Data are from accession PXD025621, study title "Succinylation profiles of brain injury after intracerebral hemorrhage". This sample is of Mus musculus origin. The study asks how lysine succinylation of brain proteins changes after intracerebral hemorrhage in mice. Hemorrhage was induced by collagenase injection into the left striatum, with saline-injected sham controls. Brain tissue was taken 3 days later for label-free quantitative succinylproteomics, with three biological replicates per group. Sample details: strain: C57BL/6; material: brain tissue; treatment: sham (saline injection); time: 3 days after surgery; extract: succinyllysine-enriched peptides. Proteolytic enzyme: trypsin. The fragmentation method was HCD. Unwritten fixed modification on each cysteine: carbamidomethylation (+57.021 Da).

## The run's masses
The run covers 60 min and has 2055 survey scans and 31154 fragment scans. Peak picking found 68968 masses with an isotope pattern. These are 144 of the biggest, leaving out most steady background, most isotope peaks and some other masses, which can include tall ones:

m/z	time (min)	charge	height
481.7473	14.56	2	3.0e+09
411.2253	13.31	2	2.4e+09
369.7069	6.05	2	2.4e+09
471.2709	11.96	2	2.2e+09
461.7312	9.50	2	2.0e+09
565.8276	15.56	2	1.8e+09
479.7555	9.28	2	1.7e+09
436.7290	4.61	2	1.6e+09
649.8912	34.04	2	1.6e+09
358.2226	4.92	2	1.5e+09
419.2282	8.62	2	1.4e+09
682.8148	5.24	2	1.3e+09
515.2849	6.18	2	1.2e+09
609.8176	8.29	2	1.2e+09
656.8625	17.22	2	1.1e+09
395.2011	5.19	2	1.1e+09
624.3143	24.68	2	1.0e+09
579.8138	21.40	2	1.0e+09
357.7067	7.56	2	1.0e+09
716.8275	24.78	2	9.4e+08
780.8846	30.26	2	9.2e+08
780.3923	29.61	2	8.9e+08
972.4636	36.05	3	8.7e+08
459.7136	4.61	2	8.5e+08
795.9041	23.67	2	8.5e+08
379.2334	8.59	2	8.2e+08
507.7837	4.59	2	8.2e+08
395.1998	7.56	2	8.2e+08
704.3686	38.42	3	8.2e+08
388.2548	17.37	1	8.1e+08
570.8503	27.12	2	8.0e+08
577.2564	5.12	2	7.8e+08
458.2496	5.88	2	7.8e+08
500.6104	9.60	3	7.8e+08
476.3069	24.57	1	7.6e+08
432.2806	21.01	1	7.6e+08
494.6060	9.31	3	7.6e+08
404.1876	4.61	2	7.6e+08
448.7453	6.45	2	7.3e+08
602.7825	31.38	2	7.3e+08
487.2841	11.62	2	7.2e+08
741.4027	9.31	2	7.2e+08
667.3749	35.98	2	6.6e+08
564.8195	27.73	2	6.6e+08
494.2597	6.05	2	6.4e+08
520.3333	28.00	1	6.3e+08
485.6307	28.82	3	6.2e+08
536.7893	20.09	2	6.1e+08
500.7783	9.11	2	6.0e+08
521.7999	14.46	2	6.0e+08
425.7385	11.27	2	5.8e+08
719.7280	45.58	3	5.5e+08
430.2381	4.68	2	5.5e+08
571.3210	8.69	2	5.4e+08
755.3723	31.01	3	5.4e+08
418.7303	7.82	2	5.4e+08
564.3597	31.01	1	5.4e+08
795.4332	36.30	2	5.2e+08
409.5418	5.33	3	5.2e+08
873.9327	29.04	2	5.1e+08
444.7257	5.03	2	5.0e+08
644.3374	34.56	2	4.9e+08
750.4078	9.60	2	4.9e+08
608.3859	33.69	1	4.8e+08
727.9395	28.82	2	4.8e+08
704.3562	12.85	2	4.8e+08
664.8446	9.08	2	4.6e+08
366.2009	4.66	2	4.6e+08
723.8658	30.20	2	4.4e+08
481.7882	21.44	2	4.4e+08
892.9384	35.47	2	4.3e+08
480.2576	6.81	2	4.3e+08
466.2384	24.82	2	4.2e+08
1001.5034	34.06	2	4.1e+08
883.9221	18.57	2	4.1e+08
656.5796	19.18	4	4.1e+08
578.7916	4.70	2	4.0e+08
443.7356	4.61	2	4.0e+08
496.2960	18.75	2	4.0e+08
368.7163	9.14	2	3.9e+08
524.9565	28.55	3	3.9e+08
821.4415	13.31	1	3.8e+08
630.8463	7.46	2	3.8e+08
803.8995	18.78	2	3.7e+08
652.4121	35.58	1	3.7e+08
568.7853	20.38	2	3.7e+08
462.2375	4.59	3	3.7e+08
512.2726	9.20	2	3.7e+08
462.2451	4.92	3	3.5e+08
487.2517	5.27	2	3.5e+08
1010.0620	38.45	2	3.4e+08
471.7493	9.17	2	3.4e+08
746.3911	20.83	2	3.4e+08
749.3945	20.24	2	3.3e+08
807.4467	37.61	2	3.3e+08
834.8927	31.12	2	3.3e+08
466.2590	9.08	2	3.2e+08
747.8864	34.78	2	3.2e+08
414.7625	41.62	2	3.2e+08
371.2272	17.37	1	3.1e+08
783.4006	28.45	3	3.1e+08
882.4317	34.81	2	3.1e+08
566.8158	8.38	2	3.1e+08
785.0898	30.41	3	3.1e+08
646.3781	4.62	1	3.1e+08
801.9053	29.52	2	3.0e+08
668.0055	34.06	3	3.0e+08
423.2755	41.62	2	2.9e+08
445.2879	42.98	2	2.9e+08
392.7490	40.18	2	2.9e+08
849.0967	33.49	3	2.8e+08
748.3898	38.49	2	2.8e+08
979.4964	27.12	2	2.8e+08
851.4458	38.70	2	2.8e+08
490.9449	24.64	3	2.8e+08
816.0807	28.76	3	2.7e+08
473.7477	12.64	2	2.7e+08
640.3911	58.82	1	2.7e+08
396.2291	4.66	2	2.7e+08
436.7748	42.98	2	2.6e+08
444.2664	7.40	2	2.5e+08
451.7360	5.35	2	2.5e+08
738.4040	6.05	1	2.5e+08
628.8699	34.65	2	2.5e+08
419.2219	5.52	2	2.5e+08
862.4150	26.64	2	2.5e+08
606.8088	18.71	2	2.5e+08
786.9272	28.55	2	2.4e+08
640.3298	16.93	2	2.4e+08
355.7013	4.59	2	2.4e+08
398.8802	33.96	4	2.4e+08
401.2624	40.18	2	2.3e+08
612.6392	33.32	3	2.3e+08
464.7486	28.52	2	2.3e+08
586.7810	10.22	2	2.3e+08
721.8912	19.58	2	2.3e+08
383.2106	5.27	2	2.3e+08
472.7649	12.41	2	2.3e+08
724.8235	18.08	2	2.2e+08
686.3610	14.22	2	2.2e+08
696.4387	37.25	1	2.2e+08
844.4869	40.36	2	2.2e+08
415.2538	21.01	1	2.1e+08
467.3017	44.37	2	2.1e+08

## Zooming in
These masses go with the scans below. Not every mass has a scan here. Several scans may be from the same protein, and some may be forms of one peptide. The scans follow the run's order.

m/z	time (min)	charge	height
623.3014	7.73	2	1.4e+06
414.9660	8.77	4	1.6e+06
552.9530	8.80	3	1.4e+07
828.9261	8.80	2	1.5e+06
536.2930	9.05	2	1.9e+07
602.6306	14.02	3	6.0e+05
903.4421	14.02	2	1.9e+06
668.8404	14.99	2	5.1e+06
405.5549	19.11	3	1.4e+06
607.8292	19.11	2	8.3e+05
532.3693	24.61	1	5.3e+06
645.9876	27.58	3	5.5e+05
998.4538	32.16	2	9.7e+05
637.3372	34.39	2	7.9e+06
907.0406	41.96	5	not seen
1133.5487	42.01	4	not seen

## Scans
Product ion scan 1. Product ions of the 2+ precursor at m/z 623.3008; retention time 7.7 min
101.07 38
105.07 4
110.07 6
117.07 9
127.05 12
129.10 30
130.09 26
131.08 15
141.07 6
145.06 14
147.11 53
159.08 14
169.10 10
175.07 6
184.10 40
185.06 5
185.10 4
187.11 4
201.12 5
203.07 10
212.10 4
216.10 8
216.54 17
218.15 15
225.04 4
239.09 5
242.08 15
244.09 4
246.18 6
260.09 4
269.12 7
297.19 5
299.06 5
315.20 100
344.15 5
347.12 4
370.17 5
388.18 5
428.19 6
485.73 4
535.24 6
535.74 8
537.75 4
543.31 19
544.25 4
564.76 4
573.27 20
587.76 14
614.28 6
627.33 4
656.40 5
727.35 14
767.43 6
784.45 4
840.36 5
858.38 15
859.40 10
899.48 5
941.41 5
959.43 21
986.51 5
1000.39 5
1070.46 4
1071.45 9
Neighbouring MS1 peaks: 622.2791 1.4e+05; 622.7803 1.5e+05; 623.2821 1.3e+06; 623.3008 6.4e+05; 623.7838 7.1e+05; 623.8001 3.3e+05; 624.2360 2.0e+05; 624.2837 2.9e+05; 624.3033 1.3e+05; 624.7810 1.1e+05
First choice: GSDSDQLK(succ)PAK (0.99)
Identified fragments:
imm. Q: 101.07
a2: 117.07
b2-18: 127.05
y1-18: 129.10
y1-17: 130.09
b2: 145.06
y1: 147.11
int PA: 169.10
int SD-28: 175.07
int SD-18: 185.06
y2-17: 201.12
int SD: 203.07
int DQ-28: 216.10
y2: 218.15
b3-18: 242.08
int DQ: 244.09
b3: 260.09
y3-18: 297.19
y3: 315.20
b4: 347.12
y4: 543.31
y5: 656.40
y6-17: 767.43
y6: 784.45
y7: 899.48
y8: 986.51

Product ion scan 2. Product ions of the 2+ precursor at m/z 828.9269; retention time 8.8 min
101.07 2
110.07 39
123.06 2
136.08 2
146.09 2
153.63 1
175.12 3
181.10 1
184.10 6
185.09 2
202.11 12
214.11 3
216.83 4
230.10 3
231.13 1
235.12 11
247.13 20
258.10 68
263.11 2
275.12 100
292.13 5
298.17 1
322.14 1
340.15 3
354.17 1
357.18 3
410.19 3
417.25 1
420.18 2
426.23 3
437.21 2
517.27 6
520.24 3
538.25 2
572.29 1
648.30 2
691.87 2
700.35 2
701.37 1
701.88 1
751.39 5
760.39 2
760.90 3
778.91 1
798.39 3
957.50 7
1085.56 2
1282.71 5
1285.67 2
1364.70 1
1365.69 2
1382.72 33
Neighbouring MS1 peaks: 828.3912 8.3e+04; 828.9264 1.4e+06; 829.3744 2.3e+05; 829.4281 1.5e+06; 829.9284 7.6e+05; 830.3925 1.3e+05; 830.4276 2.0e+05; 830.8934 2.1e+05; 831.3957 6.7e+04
First choice: HHPSIQPTLEGGK(succ)R (0.99)
Identified fragments:
imm. Q: 101.07
imm. H: 110.07
y1: 175.12
int PS: 185.09
int HP: 235.12
a2: 247.13
b2: 275.12
int PSI: 298.17
b3-18: 354.17
int LEGG: 357.18
int PSIQ: 426.23
y4: 517.27
b5: 572.29
y12^2: 691.87
b6: 700.35
y13-18^2: 751.39
y13^2: 760.39
y13^2 13C: 760.90
y8: 957.50
y9: 1085.56
y11: 1285.67
y12-18: 1364.70
y12-17: 1365.69
y12: 1382.72

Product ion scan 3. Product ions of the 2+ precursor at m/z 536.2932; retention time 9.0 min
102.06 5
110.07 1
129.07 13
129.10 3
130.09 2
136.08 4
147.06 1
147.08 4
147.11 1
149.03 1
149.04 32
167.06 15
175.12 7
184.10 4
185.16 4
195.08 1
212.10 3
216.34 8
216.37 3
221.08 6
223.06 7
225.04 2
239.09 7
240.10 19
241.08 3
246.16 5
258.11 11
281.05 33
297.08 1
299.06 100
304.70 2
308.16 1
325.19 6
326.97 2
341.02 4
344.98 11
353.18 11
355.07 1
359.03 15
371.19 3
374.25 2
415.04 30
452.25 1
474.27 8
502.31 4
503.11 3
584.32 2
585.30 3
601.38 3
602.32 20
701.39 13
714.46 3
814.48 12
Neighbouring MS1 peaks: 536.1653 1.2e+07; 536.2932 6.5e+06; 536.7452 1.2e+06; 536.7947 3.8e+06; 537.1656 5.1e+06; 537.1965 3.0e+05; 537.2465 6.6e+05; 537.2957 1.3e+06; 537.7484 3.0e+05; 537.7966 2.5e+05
First choice: EQLVQK(succ)AR (0.99)
Identified fragments:
a1: 102.06
y1: 175.12
b2-18: 240.10
b2-17: 241.08
y2: 246.16
b2: 258.11
b3-18: 353.18
b3: 371.19
b4-18: 452.25
y3: 474.27
y4-18: 584.32
y4-17: 585.30
y4: 602.32
y5: 701.39
y6: 814.48

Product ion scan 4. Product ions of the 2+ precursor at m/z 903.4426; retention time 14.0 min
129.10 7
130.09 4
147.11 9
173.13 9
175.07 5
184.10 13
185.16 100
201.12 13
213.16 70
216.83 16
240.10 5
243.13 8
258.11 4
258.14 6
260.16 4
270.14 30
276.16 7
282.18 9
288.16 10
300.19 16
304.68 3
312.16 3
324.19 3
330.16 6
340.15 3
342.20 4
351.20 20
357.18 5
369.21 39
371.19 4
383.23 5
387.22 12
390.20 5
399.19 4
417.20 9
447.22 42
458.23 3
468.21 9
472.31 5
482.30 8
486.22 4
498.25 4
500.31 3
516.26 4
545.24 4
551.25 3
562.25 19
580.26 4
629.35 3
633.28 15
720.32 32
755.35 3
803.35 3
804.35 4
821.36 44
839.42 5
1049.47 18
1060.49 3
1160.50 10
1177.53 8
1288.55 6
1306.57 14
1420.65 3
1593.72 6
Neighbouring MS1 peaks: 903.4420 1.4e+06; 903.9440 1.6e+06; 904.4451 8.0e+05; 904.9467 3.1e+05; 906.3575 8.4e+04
First choice: VISSIEQK(succ)TSADGNEK (0.99)
Identified fragments:
y1-18: 129.10
y1-17: 130.09
y1: 147.11
int IS-28: 173.13
int SS: 175.07
a2: 185.16
int IS: 201.12
b2: 213.16
int EQ-18: 240.10
int IE: 243.13
int EQ: 258.11
y2-18: 258.14
int ISS-18: 270.14
y2: 276.16
b3-18: 282.18
int ISS: 288.16
b3: 300.19
int K(succ)T-18: 312.16
int K(succ)T: 330.16
int QK(succ): 357.18
b4-18: 369.21
int IEQ: 371.19
b4: 387.22
y3: 390.20
int K(succ)TS-18: 399.19
int K(succ)TS: 417.20
y4: 447.22
int QK(succ)T: 458.23
int EQK(succ)-18: 468.21
a5: 472.31
b5-18: 482.30
int EQK(succ): 486.22
b5: 500.31
y5: 562.25
y10-18^2: 580.26
b6: 629.35
y6: 633.28
y7: 720.32
y8-18: 803.35
y8: 821.36
y9: 1049.47
y10-17: 1160.50
y10: 1177.53
y11-18: 1288.55
y11: 1306.57
y14: 1593.72

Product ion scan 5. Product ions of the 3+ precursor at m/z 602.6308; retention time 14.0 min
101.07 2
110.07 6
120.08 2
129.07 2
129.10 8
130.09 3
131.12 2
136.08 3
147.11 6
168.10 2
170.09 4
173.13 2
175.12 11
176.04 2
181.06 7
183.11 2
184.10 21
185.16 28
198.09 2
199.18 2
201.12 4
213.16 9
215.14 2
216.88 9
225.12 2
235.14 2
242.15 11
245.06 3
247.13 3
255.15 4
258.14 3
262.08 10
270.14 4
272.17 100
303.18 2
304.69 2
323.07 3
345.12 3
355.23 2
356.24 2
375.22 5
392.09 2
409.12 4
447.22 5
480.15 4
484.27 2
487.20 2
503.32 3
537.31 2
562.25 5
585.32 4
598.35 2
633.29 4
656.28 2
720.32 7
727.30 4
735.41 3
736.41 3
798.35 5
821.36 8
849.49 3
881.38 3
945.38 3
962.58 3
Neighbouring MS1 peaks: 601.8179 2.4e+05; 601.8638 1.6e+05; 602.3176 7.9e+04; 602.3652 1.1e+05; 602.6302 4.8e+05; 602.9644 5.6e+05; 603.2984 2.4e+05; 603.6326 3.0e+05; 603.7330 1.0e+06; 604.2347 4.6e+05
Same neutral mass as scan 4, in a different charge state and at about the same time. Recurring here: scan 4's b2, y1, y4, y5, y6, y7 and y8.
First choice: VISSIEQK(succ)TSADGNEK (0.90)
Identified fragments:
imm. Q: 101.07
y1-18: 129.10
y1-17: 130.09
y1: 147.11
a2: 185.16
b2: 213.16
y2-18: 258.14
y4: 447.22
y5: 562.25
y6: 633.29
y7: 720.32
y8: 821.36

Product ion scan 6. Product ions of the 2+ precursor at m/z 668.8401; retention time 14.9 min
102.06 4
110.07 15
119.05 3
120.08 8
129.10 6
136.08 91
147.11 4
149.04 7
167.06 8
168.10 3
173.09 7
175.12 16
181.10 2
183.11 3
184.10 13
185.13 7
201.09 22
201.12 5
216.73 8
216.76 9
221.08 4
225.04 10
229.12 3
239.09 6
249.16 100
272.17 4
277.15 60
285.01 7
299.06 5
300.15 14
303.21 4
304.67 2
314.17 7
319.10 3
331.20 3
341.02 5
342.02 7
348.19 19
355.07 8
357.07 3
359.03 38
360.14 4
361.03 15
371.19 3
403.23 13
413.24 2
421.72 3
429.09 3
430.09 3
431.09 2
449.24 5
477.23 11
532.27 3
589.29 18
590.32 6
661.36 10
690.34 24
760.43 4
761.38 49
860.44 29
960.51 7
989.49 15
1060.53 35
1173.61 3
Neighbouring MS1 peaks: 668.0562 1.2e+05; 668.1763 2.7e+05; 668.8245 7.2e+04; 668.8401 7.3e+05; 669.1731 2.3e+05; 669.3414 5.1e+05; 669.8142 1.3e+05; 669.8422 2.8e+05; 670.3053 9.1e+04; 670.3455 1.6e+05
First choice: YLAEVATGEK(succ)R (0.99)
Identified fragments:
imm. E: 102.06
imm. Y: 136.08
int AT: 173.09
y1: 175.12
int LA: 185.13
int AE: 201.09
int EV-28: 201.12
int EV: 229.12
a2: 249.16
b2: 277.15
int AEV: 300.15
int LAE: 314.17
b3: 348.19
int AEVA: 371.19
y2: 403.23
int LAEV: 413.24
y7-18^2: 421.72
a4: 449.24
b4: 477.23
y3: 532.27
y4: 589.29
y5: 690.34
y6: 761.38
y7: 860.44
y8: 989.49
y9: 1060.53
y10: 1173.61

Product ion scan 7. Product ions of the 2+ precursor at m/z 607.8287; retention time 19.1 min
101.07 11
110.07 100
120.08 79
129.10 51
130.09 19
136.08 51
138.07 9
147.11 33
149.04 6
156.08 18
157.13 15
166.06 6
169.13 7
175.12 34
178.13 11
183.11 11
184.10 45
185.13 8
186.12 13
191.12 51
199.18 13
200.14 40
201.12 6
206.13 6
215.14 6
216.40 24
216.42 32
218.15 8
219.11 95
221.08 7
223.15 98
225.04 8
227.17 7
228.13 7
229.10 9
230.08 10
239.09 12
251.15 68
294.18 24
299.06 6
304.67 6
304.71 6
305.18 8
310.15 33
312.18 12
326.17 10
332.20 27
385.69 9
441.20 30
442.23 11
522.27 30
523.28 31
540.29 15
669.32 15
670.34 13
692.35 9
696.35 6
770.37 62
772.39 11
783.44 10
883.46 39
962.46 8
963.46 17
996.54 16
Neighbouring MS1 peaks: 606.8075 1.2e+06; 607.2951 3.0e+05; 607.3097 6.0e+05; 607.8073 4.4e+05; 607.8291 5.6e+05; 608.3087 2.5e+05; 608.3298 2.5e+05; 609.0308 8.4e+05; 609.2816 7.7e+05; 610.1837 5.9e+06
First choice: FAILTEK(succ)HR (0.99)
Identified fragments:
imm. H: 110.07
imm. F: 120.08
y1: 175.12
a2: 191.12
b2: 219.11
y2: 312.18
b3: 332.20
y5^2: 385.69
y6^2: 442.23
y3: 540.29
y4: 669.32
y5: 770.37
y6: 883.46
y7: 996.54

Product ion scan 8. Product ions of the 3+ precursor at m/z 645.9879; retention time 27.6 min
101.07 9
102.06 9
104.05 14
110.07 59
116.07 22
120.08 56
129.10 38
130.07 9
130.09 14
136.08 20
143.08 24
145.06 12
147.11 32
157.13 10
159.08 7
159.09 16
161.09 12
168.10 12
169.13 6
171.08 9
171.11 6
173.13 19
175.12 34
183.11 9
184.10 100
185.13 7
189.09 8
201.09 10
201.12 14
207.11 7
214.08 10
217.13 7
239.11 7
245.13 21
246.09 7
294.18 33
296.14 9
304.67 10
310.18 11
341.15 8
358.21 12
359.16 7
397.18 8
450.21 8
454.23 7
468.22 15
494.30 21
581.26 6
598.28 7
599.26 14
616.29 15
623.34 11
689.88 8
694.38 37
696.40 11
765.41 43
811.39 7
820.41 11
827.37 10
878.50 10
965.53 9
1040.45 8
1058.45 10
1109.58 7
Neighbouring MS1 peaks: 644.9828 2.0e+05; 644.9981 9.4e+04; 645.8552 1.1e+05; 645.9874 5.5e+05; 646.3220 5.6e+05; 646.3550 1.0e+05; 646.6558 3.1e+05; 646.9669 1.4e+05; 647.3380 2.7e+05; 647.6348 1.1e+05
First choice: GTHTAMK(succ)SGSLAAESIFK (0.99)
Identified fragments:
imm. E: 102.06
imm. M: 104.05
imm. H: 110.07
imm. F: 120.08
y1-18: 129.10
y1-17: 130.09
int AA: 143.08
int SG: 145.06
y1: 147.11
int LA-28: 157.13
b2: 159.08
int SL-28: 173.13
int SL-18: 183.11
int LA: 185.13
int AE: 201.09
int SL: 201.12
int TH: 239.11
y2: 294.18
b3: 296.14
int AAES: 359.16
b4: 397.18
b5-18: 450.21
b5: 468.22
y4: 494.30
b6-18: 581.26
b6: 599.26
y5: 623.34
y6: 694.38
y7: 765.41
b7: 827.37
y8: 878.50
y9: 965.53
b10-18: 1040.45
b10: 1058.45
y11: 1109.58

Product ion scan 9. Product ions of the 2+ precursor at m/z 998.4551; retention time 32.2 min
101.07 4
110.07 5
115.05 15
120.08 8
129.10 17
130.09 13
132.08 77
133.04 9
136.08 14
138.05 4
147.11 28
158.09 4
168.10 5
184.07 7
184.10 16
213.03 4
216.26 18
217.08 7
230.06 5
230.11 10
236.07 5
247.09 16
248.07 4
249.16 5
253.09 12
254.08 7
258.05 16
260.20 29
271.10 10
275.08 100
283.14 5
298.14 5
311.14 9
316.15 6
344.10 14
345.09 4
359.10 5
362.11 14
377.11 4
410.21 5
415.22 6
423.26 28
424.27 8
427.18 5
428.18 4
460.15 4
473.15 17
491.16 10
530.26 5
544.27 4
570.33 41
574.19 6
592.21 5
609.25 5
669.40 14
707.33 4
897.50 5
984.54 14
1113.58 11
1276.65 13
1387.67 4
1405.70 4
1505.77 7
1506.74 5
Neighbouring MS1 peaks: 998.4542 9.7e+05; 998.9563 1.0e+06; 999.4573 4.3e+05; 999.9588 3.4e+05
First choice: NCSETQYESK(succ)VFYLK (0.99)
Identified fragments:
imm. Q: 101.07
imm. F: 120.08
y1-18: 129.10
y1-17: 130.09
imm. C(cam): 133.04
imm. Y: 136.08
y1: 147.11
int SE: 217.08
int CS-18: 230.06
int TQ: 230.11
a2: 247.09
int CS: 248.07
b2-17: 258.05
y2: 260.20
b2: 275.08
int FY-28: 283.14
int SK(succ)-18: 298.14
int FY: 311.14
int SK(succ): 316.15
b3-18: 344.10
int CSE-18: 359.10
b3: 362.11
int CSE: 377.11
int SK(succ)V: 415.22
y3: 423.26
b4-18: 473.15
b4: 491.16
y4: 570.33
b5-18: 574.19
b5: 592.21
y5: 669.40
y6: 897.50
y7: 984.54
y8: 1113.58
y9: 1276.65
y10-17: 1387.67

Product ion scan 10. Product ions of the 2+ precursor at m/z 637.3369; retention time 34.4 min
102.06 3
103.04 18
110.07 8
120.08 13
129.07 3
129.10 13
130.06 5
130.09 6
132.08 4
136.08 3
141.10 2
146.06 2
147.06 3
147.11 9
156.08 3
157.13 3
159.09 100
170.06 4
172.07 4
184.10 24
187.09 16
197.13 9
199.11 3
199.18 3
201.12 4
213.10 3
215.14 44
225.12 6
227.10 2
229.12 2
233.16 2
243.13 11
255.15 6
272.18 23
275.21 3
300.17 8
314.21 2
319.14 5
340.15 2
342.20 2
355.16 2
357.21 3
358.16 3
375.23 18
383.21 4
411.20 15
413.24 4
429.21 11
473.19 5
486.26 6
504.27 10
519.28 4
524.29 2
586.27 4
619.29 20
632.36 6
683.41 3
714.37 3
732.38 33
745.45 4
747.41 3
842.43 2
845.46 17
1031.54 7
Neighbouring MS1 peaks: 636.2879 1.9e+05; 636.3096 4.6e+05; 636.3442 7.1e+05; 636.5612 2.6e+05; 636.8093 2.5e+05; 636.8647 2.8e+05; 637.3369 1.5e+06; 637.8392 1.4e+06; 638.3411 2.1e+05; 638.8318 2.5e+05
First choice: ELWIIDEK(succ)K (0.99)
Identified fragments:
a1: 102.06
y1-18: 129.10
y1-17: 130.09
y1: 147.11
imm. W: 159.09
int ID-28: 201.12
a2: 215.14
b2-18: 225.12
int ID: 229.12
b2: 243.13
int LW-28: 272.18
int LW: 300.17
int EK(succ)-18: 340.15
int IID: 342.20
y2-18: 357.21
int EK(succ): 358.16
y2: 375.23
b3-18: 411.20
b3: 429.21
int DEK(succ): 473.19
y3-18: 486.26
y3: 504.27
b4-18: 524.29
int IDEK(succ): 586.27
y4: 619.29
y5-18: 714.37
y5: 732.38
y6: 845.46
y7: 1031.54

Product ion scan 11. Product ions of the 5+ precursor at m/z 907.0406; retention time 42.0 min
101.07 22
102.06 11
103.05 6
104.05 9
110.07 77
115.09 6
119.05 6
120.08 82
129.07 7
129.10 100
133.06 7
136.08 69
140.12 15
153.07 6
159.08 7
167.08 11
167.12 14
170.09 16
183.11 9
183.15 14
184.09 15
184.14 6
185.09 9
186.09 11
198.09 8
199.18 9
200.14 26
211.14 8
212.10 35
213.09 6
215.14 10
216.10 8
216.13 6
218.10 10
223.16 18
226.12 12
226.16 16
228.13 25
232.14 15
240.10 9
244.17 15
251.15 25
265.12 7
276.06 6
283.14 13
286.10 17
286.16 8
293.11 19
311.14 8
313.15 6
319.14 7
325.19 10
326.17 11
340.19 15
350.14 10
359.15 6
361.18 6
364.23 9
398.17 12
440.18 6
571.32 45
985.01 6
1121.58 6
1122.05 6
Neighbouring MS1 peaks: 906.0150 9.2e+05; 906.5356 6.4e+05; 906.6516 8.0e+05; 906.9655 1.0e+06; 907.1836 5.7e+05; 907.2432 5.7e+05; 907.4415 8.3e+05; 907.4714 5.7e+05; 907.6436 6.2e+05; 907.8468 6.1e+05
First choice: DCTPIEYPK(succ)PDGQISFDLLSSVALSGTNHEHDQPAHLTLK (0.60)
Identified fragments:
imm. Q: 101.07
imm. E: 102.06
imm. H: 110.07
imm. F: 120.08
y1-18: 129.10
imm. Y: 136.08
b2: 276.06
int PIE: 340.19
int SFD: 350.14
int PDGQ: 398.17
y18^2: 985.01
y21^2: 1121.58

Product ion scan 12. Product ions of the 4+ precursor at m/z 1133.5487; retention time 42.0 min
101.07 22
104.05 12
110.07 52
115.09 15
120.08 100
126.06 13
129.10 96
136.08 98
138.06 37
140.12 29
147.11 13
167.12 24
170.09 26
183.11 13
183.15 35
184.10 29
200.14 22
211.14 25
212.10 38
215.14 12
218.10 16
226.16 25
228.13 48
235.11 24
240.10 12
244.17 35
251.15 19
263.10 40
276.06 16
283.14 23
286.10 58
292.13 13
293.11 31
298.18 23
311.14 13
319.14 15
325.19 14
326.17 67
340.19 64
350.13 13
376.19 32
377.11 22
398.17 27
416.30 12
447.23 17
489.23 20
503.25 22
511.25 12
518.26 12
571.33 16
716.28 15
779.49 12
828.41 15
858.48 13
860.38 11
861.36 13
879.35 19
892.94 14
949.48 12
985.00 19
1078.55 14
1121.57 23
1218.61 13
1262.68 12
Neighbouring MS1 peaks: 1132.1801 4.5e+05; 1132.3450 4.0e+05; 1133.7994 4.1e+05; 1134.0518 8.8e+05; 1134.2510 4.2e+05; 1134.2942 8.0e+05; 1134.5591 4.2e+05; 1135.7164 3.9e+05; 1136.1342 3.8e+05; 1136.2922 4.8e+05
First choice: DCTPIEYPK(succ)PDGQISFDLLSSVALSGTNHEHDQPAHLTLK (0.90)
Identified fragments:
imm. Q: 101.07
imm. H: 110.07
imm. F: 120.08
y1-18: 129.10
imm. Y: 136.08
y1: 147.11
b2: 276.06
int PIE: 340.19
int SFD: 350.13
int FDL: 376.19
b3: 377.11
int PDGQ: 398.17
int YPK(succ): 489.23
int PIEY: 503.25
int PDGQI: 511.25
b6: 716.28
y7: 779.49
int PIEYPK(succ): 828.41
b7: 879.35
y16^2: 892.94
y17^2: 949.48
y18^2: 985.00
y21^2: 1121.57

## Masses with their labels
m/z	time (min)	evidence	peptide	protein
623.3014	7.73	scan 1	GSDSDQLK(succ)PAK	Etfdh
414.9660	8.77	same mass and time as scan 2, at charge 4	HHPSIQPTLEGGK(succ)R	Etfdh
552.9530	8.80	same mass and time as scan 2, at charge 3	HHPSIQPTLEGGK(succ)R	Etfdh
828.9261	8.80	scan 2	HHPSIQPTLEGGK(succ)R	Etfdh
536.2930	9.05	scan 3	EQLVQK(succ)AR	Ywhag
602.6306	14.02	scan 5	VISSIEQK(succ)TSADGNEK	Ywhag
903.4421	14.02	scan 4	VISSIEQK(succ)TSADGNEK	Ywhag
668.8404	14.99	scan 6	YLAEVATGEK(succ)R	Ywhag
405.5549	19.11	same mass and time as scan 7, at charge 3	FAILTEK(succ)HR	Etfdh
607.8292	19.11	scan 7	FAILTEK(succ)HR	Etfdh
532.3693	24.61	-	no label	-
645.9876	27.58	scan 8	GTHTAMK(succ)SGSLAAESIFK	Etfdh
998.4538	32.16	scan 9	NCSETQYESK(succ)VFYLK	Ywhag
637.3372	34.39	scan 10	ELWIIDEK(succ)K	Etfdh
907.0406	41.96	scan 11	DCTPIEYPK(succ)PDGQISFDLLSSVALSGTNHEHDQPAHLTLK (uncertain)	Etfdh, if the peptide is right
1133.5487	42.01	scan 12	DCTPIEYPK(succ)PDGQISFDLLSSVALSGTNHEHDQPAHLTLK	Etfdh

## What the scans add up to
- Scans 1, 2, 7, 8, 10 and 12: 6 peptides of Electron transfer flavoprotein-ubiquinone oxidoreductase, mitochondrial (Etfdh, Q921G7). These scans cover residues 146-154, 276-284, 344-357, 398-415 and 489-539 of its 616 residues. Scan 11 may belong here too.
- Scans 3, 4, 5, 6 and 9: 4 peptides of 14-3-3 protein gamma (Ywhag, P61982). These scans cover residues 5-12, 62-77, 111-125 and 133-143 of its 247 residues.